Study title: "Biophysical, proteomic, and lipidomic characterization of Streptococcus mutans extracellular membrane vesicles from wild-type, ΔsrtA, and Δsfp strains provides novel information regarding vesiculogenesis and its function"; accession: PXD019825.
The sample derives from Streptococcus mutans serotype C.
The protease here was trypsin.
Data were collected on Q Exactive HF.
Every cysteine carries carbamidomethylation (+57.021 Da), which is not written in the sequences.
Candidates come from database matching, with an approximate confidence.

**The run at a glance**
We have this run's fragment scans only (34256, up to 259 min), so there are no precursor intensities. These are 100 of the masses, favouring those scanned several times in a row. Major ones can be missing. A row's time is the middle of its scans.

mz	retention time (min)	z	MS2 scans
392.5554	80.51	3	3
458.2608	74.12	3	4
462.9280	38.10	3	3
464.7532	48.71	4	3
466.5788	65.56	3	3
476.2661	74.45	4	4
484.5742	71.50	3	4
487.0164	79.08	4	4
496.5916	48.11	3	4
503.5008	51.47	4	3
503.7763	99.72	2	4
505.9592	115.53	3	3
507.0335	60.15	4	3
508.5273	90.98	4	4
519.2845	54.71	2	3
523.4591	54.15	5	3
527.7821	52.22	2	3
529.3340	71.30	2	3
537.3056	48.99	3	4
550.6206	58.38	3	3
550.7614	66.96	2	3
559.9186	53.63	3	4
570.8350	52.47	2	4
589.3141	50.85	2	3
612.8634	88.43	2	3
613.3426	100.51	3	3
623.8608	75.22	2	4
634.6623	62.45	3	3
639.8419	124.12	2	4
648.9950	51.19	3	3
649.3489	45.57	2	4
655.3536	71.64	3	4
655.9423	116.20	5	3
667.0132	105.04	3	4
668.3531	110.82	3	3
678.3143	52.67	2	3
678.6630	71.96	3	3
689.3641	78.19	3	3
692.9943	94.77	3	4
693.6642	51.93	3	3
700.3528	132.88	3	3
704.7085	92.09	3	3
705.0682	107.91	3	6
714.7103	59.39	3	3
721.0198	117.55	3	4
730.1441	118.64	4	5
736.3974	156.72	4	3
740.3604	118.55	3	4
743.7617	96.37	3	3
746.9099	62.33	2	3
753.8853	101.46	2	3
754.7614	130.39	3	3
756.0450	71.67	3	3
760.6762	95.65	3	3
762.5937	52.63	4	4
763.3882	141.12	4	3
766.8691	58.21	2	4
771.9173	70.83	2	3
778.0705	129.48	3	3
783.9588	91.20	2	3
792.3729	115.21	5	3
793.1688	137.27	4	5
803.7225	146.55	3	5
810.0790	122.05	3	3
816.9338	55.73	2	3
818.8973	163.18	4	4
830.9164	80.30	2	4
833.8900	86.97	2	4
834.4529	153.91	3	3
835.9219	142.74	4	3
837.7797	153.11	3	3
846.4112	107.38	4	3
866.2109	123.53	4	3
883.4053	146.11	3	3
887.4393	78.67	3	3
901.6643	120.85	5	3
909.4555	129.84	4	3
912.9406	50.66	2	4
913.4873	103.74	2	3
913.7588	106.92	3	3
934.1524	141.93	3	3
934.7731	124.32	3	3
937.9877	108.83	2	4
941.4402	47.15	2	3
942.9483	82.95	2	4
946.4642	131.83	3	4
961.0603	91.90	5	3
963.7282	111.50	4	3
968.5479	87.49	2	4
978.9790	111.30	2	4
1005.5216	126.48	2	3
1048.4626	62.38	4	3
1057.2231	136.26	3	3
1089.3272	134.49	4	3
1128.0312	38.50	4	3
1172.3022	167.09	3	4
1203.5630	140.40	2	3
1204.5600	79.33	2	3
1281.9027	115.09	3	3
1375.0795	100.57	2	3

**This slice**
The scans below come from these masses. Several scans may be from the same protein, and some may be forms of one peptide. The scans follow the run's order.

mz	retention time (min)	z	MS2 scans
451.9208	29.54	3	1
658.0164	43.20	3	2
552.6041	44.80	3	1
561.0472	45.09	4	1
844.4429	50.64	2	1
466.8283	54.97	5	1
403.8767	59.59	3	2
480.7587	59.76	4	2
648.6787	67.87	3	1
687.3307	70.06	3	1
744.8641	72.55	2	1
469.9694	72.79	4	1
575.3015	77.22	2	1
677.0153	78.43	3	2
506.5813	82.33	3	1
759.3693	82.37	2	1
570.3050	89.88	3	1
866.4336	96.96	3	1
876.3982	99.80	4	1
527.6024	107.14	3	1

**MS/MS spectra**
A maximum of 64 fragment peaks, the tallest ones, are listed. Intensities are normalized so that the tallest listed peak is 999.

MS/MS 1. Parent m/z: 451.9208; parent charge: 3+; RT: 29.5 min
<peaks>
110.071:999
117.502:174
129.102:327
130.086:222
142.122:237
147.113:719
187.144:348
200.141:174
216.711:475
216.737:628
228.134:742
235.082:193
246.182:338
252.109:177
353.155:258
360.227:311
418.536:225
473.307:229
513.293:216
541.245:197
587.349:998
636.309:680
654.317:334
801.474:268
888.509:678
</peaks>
Fragment assignments: 147.113 -> y1 | 246.182 -> y2 | 360.227 -> y3 | 473.307 -> y4 | 587.349 -> y5 | 801.474 -> y7 | 888.509 -> y8 | 513.293 -> y9(2+) | 654.317 -> b6 | 129.102 -> y1-H2O | 130.086 -> y1-NH3 | 636.309 -> b6-H2O | 187.144 -> a2 | 200.141 -> int IN-CO | 228.134 -> int IN | 252.109 -> int NH | 353.155 -> int TNH | 110.071 -> imm(H)
Leading candidate: LTNHSTINLNVK
Assignment confidence: 0.99
Lower-ranked matches: none in contention
Source protein: TcaA 4th domain-containing protein (SMU_502, Q8DVI6)

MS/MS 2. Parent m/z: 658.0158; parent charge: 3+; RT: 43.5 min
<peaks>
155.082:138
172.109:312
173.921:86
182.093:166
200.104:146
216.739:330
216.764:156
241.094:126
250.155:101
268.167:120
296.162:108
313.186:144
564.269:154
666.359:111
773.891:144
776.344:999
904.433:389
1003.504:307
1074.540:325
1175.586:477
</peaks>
Fragment assignments: 564.269 -> y5 | 776.344 -> y7 | 904.433 -> y8 | 1003.504 -> y9 | 1074.540 -> y10 | 1175.586 -> y11 | 773.891 -> y15(2+) | 200.104 -> b2 | 313.186 -> b3 | 182.093 -> b2-H2O | 296.162 -> b3-NH3 | 666.359 -> b7-H2O | 172.109 -> a2
Leading candidate: QAILGNSITAVKPDNESSK
Assignment confidence: 0.99
Lower-ranked matches: none in contention
Source protein: TcaA 4th domain-containing protein (SMU_502, Q8DVI6)

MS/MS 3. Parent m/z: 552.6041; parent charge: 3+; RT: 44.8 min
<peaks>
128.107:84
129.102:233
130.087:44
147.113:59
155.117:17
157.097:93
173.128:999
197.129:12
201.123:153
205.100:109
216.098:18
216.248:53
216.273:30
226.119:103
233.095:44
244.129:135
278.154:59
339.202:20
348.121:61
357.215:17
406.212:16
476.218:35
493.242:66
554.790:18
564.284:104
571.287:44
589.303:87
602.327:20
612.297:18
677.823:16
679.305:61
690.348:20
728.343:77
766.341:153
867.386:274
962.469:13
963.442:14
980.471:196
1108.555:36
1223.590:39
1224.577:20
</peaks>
Fragment assignments: 147.113 -> y1 | 278.154 -> y2 | 406.212 -> y3 | 493.242 -> y4 | 564.284 -> y5 | 679.305 -> y6 | 766.341 -> y7 | 867.386 -> y8 | 980.471 -> y9 | 1108.555 -> y10 | 554.790 -> y10(2+) | 1223.590 -> y11 | 612.297 -> y11(2+) | 677.823 -> y12(2+) | 728.343 -> y13(2+) | 201.123 -> b2 | 129.102 -> y1-H2O | 130.087 -> y1-NH3 | 476.218 -> y4-NH3 | 962.469 -> y9-H2O | 963.442 -> y9-NH3 | 173.128 -> a2 | 205.100 -> int TM-CO | 216.098 -> int SQ | 233.095 -> int TM | 244.129 -> int DK | 348.121 -> int TMD | 357.215 -> int DKL
Leading candidate: TVTMDKLTSDASQMK
Assignment confidence: 0.99
Lower-ranked matches: none in contention
Source protein: TcaA 4th domain-containing protein (SMU_502, Q8DVI6)

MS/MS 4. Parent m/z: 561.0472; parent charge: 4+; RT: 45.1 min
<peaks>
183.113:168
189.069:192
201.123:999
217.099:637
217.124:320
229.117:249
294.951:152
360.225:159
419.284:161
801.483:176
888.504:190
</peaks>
Compared with scan 1, the neutral mass is about 887.42 Da heavier. Shared peaks include that scan's y3, y7 and y8.
Fragment assignments: 360.225 -> y3 | 801.483 -> y7 | 888.504 -> y8 | 229.117 -> b2 | 201.123 -> a2
Leading candidate: VEVSSEEKLTNHSTINLNVK
Assignment confidence: 0.60
Lower-ranked matches: none in contention
Source protein: TcaA 4th domain-containing protein (SMU_502, Q8DVI6), if the peptide is right

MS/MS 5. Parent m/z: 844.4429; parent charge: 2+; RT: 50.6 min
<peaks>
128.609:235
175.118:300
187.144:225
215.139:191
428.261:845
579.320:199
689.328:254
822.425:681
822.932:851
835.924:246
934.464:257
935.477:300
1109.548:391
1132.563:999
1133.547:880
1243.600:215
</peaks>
Fragment assignments: 175.118 -> y1 | 579.320 -> y5 | 934.464 -> y8 | 1132.563 -> y10 | 215.139 -> b2 | 428.261 -> b4 | 1109.548 -> b10 | 1243.600 -> y11-NH3 | 187.144 -> a2 | 835.924 -> p-NH3(2+)
Leading candidate: TIGRQPTPEEFISGR
Assignment confidence: 0.90
Lower-ranked matches: none in contention
Source protein: TcaA 4th domain-containing protein (SMU_502, Q8DVI6)

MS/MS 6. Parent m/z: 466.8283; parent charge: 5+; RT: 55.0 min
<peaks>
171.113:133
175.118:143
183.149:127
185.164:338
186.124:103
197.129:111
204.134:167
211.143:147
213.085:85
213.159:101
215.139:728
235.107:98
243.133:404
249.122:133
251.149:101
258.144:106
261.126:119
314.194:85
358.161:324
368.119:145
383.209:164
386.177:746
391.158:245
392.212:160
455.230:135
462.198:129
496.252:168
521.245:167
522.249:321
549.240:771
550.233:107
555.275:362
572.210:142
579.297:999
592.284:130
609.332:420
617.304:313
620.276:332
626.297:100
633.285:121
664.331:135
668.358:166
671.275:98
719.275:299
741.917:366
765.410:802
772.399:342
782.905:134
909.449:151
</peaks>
Fragment assignments: 204.134 -> y2 | 392.212 -> y4 | 555.275 -> y5 | 668.358 -> y6 | 765.410 -> y7 | 383.209 -> y7(2+) | 386.177 -> b3 | 549.240 -> b4 | 620.276 -> b5 | 186.124 -> y2-H2O | 521.245 -> a4 | 592.284 -> a5 | 368.119 -> int HDD
Leading candidate: NRDYAFGFHDDVKPLYSTGK
Assignment confidence: 0.90
Lower-ranked matches: none in contention
Source protein: FeS assembly protein SufB (SMU_1293c, Q8DTP0)

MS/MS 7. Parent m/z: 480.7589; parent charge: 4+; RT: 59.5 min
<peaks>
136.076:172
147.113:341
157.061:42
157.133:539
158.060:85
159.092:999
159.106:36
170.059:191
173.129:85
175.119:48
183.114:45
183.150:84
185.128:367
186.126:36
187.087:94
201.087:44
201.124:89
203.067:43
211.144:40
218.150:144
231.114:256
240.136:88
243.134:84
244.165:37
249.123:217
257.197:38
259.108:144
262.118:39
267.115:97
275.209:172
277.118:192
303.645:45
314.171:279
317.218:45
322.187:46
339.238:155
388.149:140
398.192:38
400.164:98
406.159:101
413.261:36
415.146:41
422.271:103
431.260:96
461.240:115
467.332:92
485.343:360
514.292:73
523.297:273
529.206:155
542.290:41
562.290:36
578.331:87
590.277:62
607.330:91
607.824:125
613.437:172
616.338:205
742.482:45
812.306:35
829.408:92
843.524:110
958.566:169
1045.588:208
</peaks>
Fragment assignments: 147.113 -> y1 | 275.209 -> y2 | 485.343 -> y4 | 613.437 -> y5 | 742.482 -> y6 | 843.524 -> y7 | 422.271 -> y7(2+) | 958.566 -> y8 | 1045.588 -> y9 | 523.297 -> y9(2+) | 616.338 -> y10(2+) | 185.128 -> b2 | 314.171 -> b3 | 461.240 -> b4 | 590.277 -> b5 | 257.197 -> y2-H2O | 467.332 -> y4-H2O | 413.261 -> y7-H2O(2+) | 514.292 -> y9-H2O(2+) | 607.330 -> y10-H2O(2+) | 607.824 -> y10-NH3(2+) | 157.133 -> a2 | 562.290 -> a5 | 183.150 -> int PI-CO | 203.067 -> int SD | 211.144 -> int PI | 243.134 -> int LE | 249.123 -> int EF-CO | 259.108 -> int EF-H2O | 277.118 -> int EF | 339.238 -> int KPI | 388.149 -> int EFE-H2O | 406.159 -> int EFE | 159.092 -> imm(W)
Leading candidate: ALEFEVWSDTEKPIKK
Assignment confidence: 0.99
Lower-ranked matches: none in contention
Source protein: TcaA 4th domain-containing protein (SMU_502, Q8DVI6)

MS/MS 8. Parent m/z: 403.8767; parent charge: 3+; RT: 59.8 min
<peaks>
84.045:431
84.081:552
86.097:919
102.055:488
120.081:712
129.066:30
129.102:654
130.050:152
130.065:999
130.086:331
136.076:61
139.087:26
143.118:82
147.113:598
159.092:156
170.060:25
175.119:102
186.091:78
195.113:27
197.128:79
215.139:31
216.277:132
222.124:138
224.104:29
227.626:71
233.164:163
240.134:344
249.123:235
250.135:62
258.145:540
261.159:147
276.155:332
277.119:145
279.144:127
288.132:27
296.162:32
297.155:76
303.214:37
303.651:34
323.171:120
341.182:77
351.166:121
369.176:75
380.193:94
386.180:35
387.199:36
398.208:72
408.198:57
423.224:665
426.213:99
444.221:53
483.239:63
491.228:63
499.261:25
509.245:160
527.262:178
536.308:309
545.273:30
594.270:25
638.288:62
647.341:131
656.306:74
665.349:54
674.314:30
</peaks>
Fragment assignments: 147.113 -> y1 | 276.155 -> y2 | 423.224 -> y3 | 536.308 -> y4 | 665.349 -> y5 | 258.145 -> b2 | 444.221 -> b3 | 545.273 -> b4 | 674.314 -> b5 | 129.102 -> y1-H2O | 130.086 -> y1-NH3 | 647.341 -> y5-H2O | 240.134 -> b2-H2O | 426.213 -> b3-H2O | 527.262 -> b4-H2O | 656.306 -> b5-H2O | 102.055 -> a1 | 233.164 -> int LF-CO | 249.123 -> int FE-CO | 261.159 -> int LF | 277.119 -> int FE | 288.132 -> int WT | 84.045 -> imm(E-H2O) | 84.081 -> imm(K-NH3) | 86.097 -> imm(L/I) | 120.081 -> imm(F) | 159.092 -> imm(W)
Leading candidate: EKWTELFEK
Assignment confidence: 0.99
Lower-ranked matches: none in contention
Source protein: TcaA 4th domain-containing protein (SMU_502, Q8DVI6)

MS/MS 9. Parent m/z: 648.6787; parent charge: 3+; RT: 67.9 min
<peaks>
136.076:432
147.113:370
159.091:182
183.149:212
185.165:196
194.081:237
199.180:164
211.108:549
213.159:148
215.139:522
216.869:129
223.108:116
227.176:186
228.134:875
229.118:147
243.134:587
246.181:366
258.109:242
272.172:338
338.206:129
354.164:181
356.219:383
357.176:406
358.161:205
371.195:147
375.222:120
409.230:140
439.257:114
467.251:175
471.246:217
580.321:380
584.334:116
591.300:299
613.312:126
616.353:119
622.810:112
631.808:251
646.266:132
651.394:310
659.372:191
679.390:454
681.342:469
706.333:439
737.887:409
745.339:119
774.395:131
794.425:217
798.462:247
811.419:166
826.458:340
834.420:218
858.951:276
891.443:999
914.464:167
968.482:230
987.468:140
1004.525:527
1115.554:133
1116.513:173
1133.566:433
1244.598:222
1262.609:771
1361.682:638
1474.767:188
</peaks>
Fragment assignments: 147.113 -> y1 | 246.181 -> y2 | 375.222 -> y3 | 591.300 -> y5 | 706.333 -> y6 | 834.420 -> y7 | 891.443 -> y8 | 1004.525 -> y9 | 1133.566 -> y10 | 1262.609 -> y11 | 631.808 -> y11(2+) | 1361.682 -> y12 | 681.342 -> y12(2+) | 1474.767 -> y13 | 737.887 -> y13(2+) | 794.425 -> y14(2+) | 858.951 -> y15(2+) | 228.134 -> b2 | 357.176 -> b3 | 1115.554 -> y10-H2O | 1244.598 -> y11-H2O | 622.810 -> y11-H2O(2+) | 914.464 -> y16-NH3(2+) | 211.108 -> b2-NH3 | 185.165 -> int IV-CO | 199.180 -> int II-CO | 213.159 -> int IV | 215.139 -> int EI-CO | 227.176 -> int II | 229.118 -> int VE | 243.134 -> int EI | 258.109 -> int QE | 338.206 -> int EII-H2O | 356.219 -> int EII | 358.161 -> int VEE | 371.195 -> int QEI | 471.246 -> int IVEE
Leading candidate: VQEIIVEELGKDTDEVK
Assignment confidence: 0.99
Lower-ranked matches: none in contention
Source protein: Acyl carrier protein (acp, Q8DSN3)

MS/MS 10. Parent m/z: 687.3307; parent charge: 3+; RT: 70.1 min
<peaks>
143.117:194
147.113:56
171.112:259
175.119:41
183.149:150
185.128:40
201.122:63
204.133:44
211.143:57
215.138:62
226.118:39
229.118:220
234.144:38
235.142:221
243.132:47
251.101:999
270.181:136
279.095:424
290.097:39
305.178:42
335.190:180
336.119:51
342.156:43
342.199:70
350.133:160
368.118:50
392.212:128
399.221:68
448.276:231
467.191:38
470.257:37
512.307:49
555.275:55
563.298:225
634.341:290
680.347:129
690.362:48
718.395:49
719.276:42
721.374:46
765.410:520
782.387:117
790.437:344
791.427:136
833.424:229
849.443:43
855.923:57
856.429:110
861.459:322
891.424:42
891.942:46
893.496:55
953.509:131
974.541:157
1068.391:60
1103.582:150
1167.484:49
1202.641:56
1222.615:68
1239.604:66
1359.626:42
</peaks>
Relative to scan 6, the neutral mass is about 270.13 Da lighter. Recurring here: that scan's y2, y4, y5 and y7. Moved by the same mass: that scan's b5 to 350.133 (b3 here).
Fragment assignments: 147.113 -> y1 | 204.133 -> y2 | 305.178 -> y3 | 392.212 -> y4 | 555.275 -> y5 | 765.410 -> y7 | 893.496 -> y8 | 1222.615 -> y11 | 680.347 -> y12(2+) | 782.387 -> y14(2+) | 855.923 -> y15(2+) | 279.095 -> b2 | 350.133 -> b3 | 1068.391 -> b9 | 1167.484 -> b10 | 251.101 -> a2 | 342.156 -> int GFH | 368.118 -> int HDD | 856.429 -> y15(2+) iso1
Leading candidate: DYAFGFHDDVKPLYSTGK
Assignment confidence: 0.99
Lower-ranked matches: none in contention
Source protein: FeS assembly protein SufB (SMU_1293c, Q8DTP0)

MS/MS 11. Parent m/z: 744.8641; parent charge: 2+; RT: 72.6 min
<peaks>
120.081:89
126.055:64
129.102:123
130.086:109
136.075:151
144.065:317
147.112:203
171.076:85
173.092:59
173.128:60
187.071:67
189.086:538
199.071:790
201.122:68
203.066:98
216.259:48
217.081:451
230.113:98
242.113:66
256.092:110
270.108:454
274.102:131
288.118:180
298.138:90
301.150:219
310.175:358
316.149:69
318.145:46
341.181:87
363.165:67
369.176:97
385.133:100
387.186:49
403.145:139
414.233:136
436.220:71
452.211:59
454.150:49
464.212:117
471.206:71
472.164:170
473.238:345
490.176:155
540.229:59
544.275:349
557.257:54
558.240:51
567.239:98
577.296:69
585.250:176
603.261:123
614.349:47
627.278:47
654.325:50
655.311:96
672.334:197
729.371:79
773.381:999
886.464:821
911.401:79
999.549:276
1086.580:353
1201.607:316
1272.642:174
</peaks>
Fragment assignments: 147.112 -> y1 | 310.175 -> y2 | 473.238 -> y3 | 544.275 -> y4 | 672.334 -> y5 | 773.381 -> y6 | 886.464 -> y7 | 999.549 -> y8 | 1086.580 -> y9 | 1201.607 -> y10 | 1272.642 -> y11 | 217.081 -> b2 | 288.118 -> b3 | 403.145 -> b4 | 490.176 -> b5 | 603.261 -> b6 | 129.102 -> y1-H2O | 130.086 -> y1-NH3 | 655.311 -> y5-NH3 | 199.071 -> b2-H2O | 270.108 -> b3-H2O | 385.133 -> b4-H2O | 472.164 -> b5-H2O | 585.250 -> b6-H2O | 189.086 -> a2 | 173.092 -> int TA | 173.128 -> int SL-CO | 187.071 -> int AD | 201.122 -> int SL | 203.066 -> int DS | 230.113 -> int TQ | 256.092 -> int ADS-H2O | 274.102 -> int ADS | 298.138 -> int DSL-H2O | 301.150 -> int TQA | 316.149 -> int DSL | 363.165 -> int QAY | 387.186 -> int ADSL | 414.233 -> int ITQA | 464.212 -> int TQAY | 136.075 -> imm(Y)
Leading candidate: DTADSLITQAYYK
Assignment confidence: 0.99
Lower-ranked matches: none in contention
Source protein: TcaA 4th domain-containing protein (SMU_502, Q8DVI6)

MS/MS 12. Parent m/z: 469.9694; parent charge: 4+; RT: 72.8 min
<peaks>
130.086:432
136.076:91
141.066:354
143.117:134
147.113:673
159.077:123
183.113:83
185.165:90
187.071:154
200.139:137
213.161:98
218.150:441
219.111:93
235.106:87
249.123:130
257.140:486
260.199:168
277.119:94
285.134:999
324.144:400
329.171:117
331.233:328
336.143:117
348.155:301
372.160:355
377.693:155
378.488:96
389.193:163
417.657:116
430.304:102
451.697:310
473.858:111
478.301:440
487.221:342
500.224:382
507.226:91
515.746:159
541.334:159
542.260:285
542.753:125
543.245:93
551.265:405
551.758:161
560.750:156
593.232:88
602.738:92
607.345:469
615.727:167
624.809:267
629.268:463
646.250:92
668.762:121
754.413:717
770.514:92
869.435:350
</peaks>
Fragment assignments: no ion series assigned
Leading candidate: none found

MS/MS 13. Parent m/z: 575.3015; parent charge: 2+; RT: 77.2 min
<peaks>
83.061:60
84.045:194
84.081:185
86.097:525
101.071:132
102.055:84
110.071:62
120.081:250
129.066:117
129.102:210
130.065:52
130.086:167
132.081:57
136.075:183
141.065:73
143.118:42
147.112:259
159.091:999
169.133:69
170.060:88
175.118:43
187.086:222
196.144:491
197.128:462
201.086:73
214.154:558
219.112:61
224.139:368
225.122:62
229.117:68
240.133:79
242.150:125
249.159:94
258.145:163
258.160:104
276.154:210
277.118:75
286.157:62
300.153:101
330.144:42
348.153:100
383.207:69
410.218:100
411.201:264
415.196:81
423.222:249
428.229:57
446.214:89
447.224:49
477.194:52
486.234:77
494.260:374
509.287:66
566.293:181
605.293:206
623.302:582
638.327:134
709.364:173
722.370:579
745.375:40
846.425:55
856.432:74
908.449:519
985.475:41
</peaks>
Fragment assignments: 147.112 -> y1 | 276.154 -> y2 | 423.222 -> y3 | 494.260 -> y4 | 623.302 -> y5 | 722.370 -> y6 | 908.449 -> y7 | 242.150 -> b2 | 428.229 -> b3 | 129.102 -> y1-H2O | 130.086 -> y1-NH3 | 258.145 -> y2-H2O | 605.293 -> y5-H2O | 446.214 -> y7-NH3(2+) | 224.139 -> b2-H2O | 225.122 -> b2-NH3 | 410.218 -> b3-H2O | 411.201 -> b3-NH3 | 509.287 -> b4-H2O | 638.327 -> b5-H2O | 709.364 -> b6-H2O | 856.432 -> b7-H2O | 985.475 -> b8-H2O | 101.071 -> a1 | 214.154 -> a2 | 566.293 -> p-H2O(2+) | 201.086 -> int EA | 219.112 -> int AF | 229.117 -> int VE | 258.160 -> int WV-CO | 277.118 -> int FE | 286.157 -> int WV | 300.153 -> int VEA | 330.144 -> int EAF-H2O | 348.153 -> int EAF | 415.196 -> int WVE | 447.224 -> int VEAF | 477.194 -> int EAFE | 486.234 -> int WVEA | 84.045 -> imm(E-H2O) | 84.081 -> imm(K-NH3) | 86.097 -> imm(L/I) | 102.055 -> imm(E) | 120.081 -> imm(F) | 159.091 -> imm(W)
Leading candidate: QLWVEAFEK
Assignment confidence: 0.99
Lower-ranked matches: none in contention
Source protein: TcaA 4th domain-containing protein (SMU_502, Q8DVI6)

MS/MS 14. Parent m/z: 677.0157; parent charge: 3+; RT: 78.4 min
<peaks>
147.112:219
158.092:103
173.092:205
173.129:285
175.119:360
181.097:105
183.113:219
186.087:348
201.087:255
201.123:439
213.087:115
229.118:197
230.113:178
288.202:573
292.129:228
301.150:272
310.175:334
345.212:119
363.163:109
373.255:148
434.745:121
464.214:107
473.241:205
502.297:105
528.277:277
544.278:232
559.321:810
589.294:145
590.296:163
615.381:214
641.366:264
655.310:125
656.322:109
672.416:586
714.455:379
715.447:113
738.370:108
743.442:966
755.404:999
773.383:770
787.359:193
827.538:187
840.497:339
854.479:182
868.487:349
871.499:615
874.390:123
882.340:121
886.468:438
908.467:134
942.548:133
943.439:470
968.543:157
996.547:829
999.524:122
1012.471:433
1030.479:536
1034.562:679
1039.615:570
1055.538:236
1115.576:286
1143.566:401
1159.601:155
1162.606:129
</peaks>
Compared with scan 11, the neutral mass is about 540.31 Da heavier. Recurring here: that scan's y1, y2, y3, y4, y6 and y7. Shifted by that mass: scan 11's b4 to 943.439 (b9 here), b5 to 1030.479 (b10 here), b6 to 1143.566 (b11 here).
Fragment assignments: 147.112 -> y1 | 310.175 -> y2 | 473.241 -> y3 | 544.278 -> y4 | 773.383 -> y6 | 886.468 -> y7 | 943.439 -> b9 | 1030.479 -> b10 | 1143.566 -> b11 | 655.310 -> y5-NH3 | 1012.471 -> b10-H2O | 1115.576 -> a11 | 301.150 -> int TQA | 363.163 -> int QAY | 464.214 -> int TQAY
Leading candidate: GVLDRDTADSLITQAYYK
Assignment confidence: 0.90
Lower-ranked matches: none in contention
Source protein: TcaA 4th domain-containing protein (SMU_502, Q8DVI6)

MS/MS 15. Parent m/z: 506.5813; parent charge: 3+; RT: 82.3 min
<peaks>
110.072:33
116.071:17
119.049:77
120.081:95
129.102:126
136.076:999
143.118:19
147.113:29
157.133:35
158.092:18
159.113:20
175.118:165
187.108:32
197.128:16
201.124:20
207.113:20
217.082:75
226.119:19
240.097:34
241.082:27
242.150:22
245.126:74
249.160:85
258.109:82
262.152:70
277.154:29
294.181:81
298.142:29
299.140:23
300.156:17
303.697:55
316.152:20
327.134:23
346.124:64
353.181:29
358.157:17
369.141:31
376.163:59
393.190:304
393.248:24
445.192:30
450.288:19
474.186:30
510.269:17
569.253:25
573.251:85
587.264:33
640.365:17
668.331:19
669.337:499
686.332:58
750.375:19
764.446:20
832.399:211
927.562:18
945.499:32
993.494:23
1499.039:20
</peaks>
Fragment assignments: 175.118 -> y1 | 262.152 -> y2 | 393.190 -> y3 | 669.337 -> y5 | 832.399 -> y6 | 187.108 -> b2 | 316.152 -> b3 | 445.192 -> b4 | 573.251 -> b5 | 686.332 -> b6 | 158.092 -> y1-NH3 | 245.126 -> y2-NH3 | 376.163 -> y3-NH3 | 298.142 -> b3-H2O | 668.331 -> b6-H2O | 159.113 -> a2 | 217.082 -> int SE | 240.097 -> int EQ-H2O | 242.150 -> int QL | 249.160 -> int LY-CO | 258.109 -> int EQ | 277.154 -> int LY | 299.140 -> int YY-CO | 327.134 -> int YY | 346.124 -> int SEE | 474.186 -> int SEEQ | 136.076 -> imm(Y)
Leading candidate: VSEEQLYYIMSR
Assignment confidence: 0.99
Lower-ranked matches: none in contention
Source protein: FeS assembly protein SufB (SMU_1293c, Q8DTP0)

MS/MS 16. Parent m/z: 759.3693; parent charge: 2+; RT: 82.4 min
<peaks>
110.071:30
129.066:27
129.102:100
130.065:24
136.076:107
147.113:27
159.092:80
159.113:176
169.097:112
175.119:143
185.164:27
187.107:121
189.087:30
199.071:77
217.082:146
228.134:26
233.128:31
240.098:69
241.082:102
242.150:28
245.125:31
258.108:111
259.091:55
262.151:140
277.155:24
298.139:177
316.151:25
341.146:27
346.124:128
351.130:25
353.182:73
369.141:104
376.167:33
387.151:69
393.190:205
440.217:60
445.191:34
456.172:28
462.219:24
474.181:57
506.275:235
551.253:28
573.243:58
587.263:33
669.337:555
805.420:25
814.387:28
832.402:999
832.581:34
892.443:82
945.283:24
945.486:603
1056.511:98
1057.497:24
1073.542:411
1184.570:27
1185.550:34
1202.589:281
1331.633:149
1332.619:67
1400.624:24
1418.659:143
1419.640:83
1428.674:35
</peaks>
The same neutral mass as scan 15, at another charge and at about the same time. Shared peaks include scan 15's b2, b3, b4, y1, y2, y3, y5 and y6.
Fragment assignments: 175.119 -> y1 | 262.151 -> y2 | 393.190 -> y3 | 506.275 -> y4 | 669.337 -> y5 | 832.402 -> y6 | 945.486 -> y7 | 1073.542 -> y8 | 1202.589 -> y9 | 1331.633 -> y10 | 1418.659 -> y11 | 187.107 -> b2 | 316.151 -> b3 | 445.191 -> b4 | 245.125 -> y2-NH3 | 376.167 -> y3-NH3 | 814.387 -> y6-H2O | 1056.511 -> y8-NH3 | 1184.570 -> y9-H2O | 1185.550 -> y9-NH3 | 169.097 -> b2-H2O | 298.139 -> b3-H2O | 159.113 -> a2 | 189.087 -> int SE-CO | 199.071 -> int SE-H2O | 217.082 -> int SE | 240.098 -> int EQ-H2O | 241.082 -> int EE-H2O | 242.150 -> int QL | 258.108 -> int EQ | 259.091 -> int EE | 277.155 -> int LY | 346.124 -> int SEE | 369.141 -> int EEQ-H2O | 387.151 -> int EEQ | 440.217 -> int LYY | 474.181 -> int SEEQ | 136.076 -> imm(Y)
Leading candidate: VSEEQLYYIMSR
Assignment confidence: 0.99
Lower-ranked matches: none in contention
Source protein: FeS assembly protein SufB (SMU_1293c, Q8DTP0)

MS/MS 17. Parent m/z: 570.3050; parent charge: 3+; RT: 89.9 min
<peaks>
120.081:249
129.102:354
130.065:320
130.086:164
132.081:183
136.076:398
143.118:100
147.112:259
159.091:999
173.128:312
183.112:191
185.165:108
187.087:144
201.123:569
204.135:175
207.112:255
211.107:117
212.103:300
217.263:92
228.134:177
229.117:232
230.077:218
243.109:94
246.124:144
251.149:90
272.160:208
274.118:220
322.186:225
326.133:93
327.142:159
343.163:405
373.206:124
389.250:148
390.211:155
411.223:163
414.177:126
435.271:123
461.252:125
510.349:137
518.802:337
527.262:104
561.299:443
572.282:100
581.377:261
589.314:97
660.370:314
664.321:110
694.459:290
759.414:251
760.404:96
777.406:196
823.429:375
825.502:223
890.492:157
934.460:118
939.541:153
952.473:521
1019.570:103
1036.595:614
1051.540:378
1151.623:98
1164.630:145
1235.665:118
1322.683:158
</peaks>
Fragment assignments: 147.112 -> y1 | 389.250 -> y3 | 561.299 -> y5 | 660.370 -> y6 | 823.429 -> y7 | 952.473 -> y8 | 1051.540 -> y9 | 1164.630 -> y10 | 1235.665 -> y11 | 1322.683 -> y12 | 201.123 -> b2 | 129.102 -> y1-H2O | 130.086 -> y1-NH3 | 934.460 -> y8-H2O | 183.112 -> b2-H2O | 527.262 -> b5-H2O | 173.128 -> a2 | 272.160 -> int SAL | 136.076 -> imm(Y) | 159.091 -> imm(W)
Leading candidate: LSWSALVEYVGDNKK
Assignment confidence: 0.90
Lower-ranked matches: none in contention
Source protein: TcaA 4th domain-containing protein (SMU_502, Q8DVI6)

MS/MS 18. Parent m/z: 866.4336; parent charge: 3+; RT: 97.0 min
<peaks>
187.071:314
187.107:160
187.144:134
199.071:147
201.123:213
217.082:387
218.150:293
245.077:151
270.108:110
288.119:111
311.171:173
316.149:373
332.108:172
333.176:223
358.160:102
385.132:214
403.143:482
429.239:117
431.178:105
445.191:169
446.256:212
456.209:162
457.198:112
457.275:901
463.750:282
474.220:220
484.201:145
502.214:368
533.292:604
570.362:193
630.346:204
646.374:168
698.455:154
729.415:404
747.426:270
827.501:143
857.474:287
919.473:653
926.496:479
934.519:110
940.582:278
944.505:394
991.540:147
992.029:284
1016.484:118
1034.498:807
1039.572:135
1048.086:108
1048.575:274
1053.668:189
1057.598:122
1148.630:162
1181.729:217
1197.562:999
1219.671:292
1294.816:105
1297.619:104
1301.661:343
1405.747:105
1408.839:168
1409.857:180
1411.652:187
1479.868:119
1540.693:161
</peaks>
Fragment assignments: 218.150 -> y2 | 333.176 -> y3 | 446.256 -> y4 | 533.292 -> y5 | 646.374 -> y6 | 747.426 -> y7 | 919.473 -> y9 | 1034.498 -> y10 | 1197.562 -> y11 | 1411.652 -> y13 | 1540.693 -> y14 | 630.346 -> b6 | 729.415 -> b7 | 857.474 -> b8 | 429.239 -> b8(2+) | 944.505 -> b9 | 1057.598 -> b10 | 1301.661 -> b12 | 201.123 -> y2-NH3 | 316.149 -> y3-NH3 | 1016.484 -> y10-H2O | 926.496 -> b9-H2O | 463.750 -> b9-H2O(2+) | 1039.572 -> b10-H2O | 187.071 -> int DA | 199.071 -> int SE-H2O | 217.082 -> int SE | 245.077 -> int ED | 358.160 -> int IED | 445.191 -> int SIED
Leading candidate: ATLKSEVQSIEDVYDGDTISLDAK
Assignment confidence: 0.99
Lower-ranked matches: none in contention
Source protein: TcaA 4th domain-containing protein (SMU_502, Q8DVI6)

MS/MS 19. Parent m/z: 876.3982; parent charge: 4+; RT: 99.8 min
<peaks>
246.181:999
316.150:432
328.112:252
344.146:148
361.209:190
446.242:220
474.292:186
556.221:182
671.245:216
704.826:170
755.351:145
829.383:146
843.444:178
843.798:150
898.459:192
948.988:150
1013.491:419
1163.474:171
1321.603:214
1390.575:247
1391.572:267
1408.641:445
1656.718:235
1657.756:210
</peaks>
Fragment assignments: 246.181 -> y2 | 361.209 -> y3 | 474.292 -> y4 | 898.459 -> y7 | 1013.491 -> y8 | 1321.603 -> y11 | 1408.641 -> y12 | 704.826 -> y12(2+) | 755.351 -> y13(2+) | 316.150 -> b3 | 1390.575 -> b13 | 328.112 -> int PDD | 344.146 -> int DDL | 556.221 -> int PDDLD | 1391.572 -> b13 iso1
Leading candidate: LDSYASSHTTPDDLDDIFTSGNHN[+0.9840]NFYLDVK
Assignment confidence: 0.75
Lower-ranked matches: LDSYASSHTTPDDLDDIFTSGNHNN[+0.9840]FYLDVK 0.05
Source protein: TcaA 4th domain-containing protein (SMU_502, Q8DVI6)

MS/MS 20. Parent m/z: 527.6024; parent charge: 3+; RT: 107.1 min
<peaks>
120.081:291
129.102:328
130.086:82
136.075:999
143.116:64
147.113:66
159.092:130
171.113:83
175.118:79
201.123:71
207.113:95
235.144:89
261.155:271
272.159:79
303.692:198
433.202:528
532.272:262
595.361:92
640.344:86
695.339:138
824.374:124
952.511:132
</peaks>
Against scan 17, the neutral mass is about 128.11 Da lighter. Shared peaks include that scan's b2 and y1. Moved by the same mass: scan 17's y5 to 433.202 (y4 here), y6 to 532.272 (y5 here), y8 to 824.374 (y7 here).
Fragment assignments: 147.113 -> y1 | 261.155 -> y2 | 433.202 -> y4 | 532.272 -> y5 | 695.339 -> y6 | 824.374 -> y7 | 201.123 -> b2 | 129.102 -> y1-H2O | 130.086 -> y1-NH3 | 640.344 -> b6-H2O | 272.159 -> int SAL | 136.075 -> imm(Y) | 159.092 -> imm(W)
Leading candidate: LSWSALVEYVGDNK
Assignment confidence: 0.99
Lower-ranked matches: none in contention
Source protein: TcaA 4th domain-containing protein (SMU_502, Q8DVI6)

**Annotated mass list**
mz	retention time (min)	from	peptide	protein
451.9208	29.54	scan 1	LTNHSTINLNVK	TcaA 4th domain-containing protein (Q8DVI6)
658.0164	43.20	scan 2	QAILGNSITAVKPDNESSK	TcaA 4th domain-containing protein (Q8DVI6)
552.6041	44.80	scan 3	TVTMDKLTSDASQMK	TcaA 4th domain-containing protein (Q8DVI6)
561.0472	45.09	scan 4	VEVSSEEKLTNHSTINLNVK (uncertain)	TcaA 4th domain-containing protein (Q8DVI6), if the peptide is right
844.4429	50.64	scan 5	TIGRQPTPEEFISGR	TcaA 4th domain-containing protein (Q8DVI6)
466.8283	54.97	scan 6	NRDYAFGFHDDVKPLYSTGK	FeS assembly protein SufB (Q8DTP0)
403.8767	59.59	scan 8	EKWTELFEK	TcaA 4th domain-containing protein (Q8DVI6)
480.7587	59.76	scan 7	ALEFEVWSDTEKPIKK	TcaA 4th domain-containing protein (Q8DVI6)
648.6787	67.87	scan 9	VQEIIVEELGKDTDEVK	acp
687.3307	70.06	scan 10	DYAFGFHDDVKPLYSTGK	FeS assembly protein SufB (Q8DTP0)
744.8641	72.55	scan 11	DTADSLITQAYYK	TcaA 4th domain-containing protein (Q8DVI6)
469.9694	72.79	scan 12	unknown	-
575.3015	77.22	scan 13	QLWVEAFEK	TcaA 4th domain-containing protein (Q8DVI6)
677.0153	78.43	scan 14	GVLDRDTADSLITQAYYK	TcaA 4th domain-containing protein (Q8DVI6)
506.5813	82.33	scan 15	VSEEQLYYIMSR	FeS assembly protein SufB (Q8DTP0)
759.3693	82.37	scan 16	VSEEQLYYIMSR	FeS assembly protein SufB (Q8DTP0)
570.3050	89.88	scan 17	LSWSALVEYVGDNKK	TcaA 4th domain-containing protein (Q8DVI6)
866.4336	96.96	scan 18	ATLKSEVQSIEDVYDGDTISLDAK	TcaA 4th domain-containing protein (Q8DVI6)
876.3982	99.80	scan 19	LDSYASSHTTPDDLDDIFTSGNHN[+0.9840]NFYLDVK (site uncertain)	TcaA 4th domain-containing protein (Q8DVI6)
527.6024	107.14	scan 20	LSWSALVEYVGDNK	TcaA 4th domain-containing protein (Q8DVI6)

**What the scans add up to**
- Scans 1, 2, 3, 5, 7, 8, 11, 13, 14, 17, 18, 19 and 20: 13 peptides of TcaA 4th domain-containing protein (SMU_502, Q8DVI6). These scans cover residues 5-13, 58-76, 96-119, 197-212, 225-239, 319-330, 383-455 and 519-533 of its 566 residues. Scan 4 may belong here too.
- Scans 6, 10, 15 and 16: 3 peptides of FeS assembly protein SufB (SMU_1293c, Q8DTP0). These scans cover residues 3-22 and 405-416 of its 460 residues.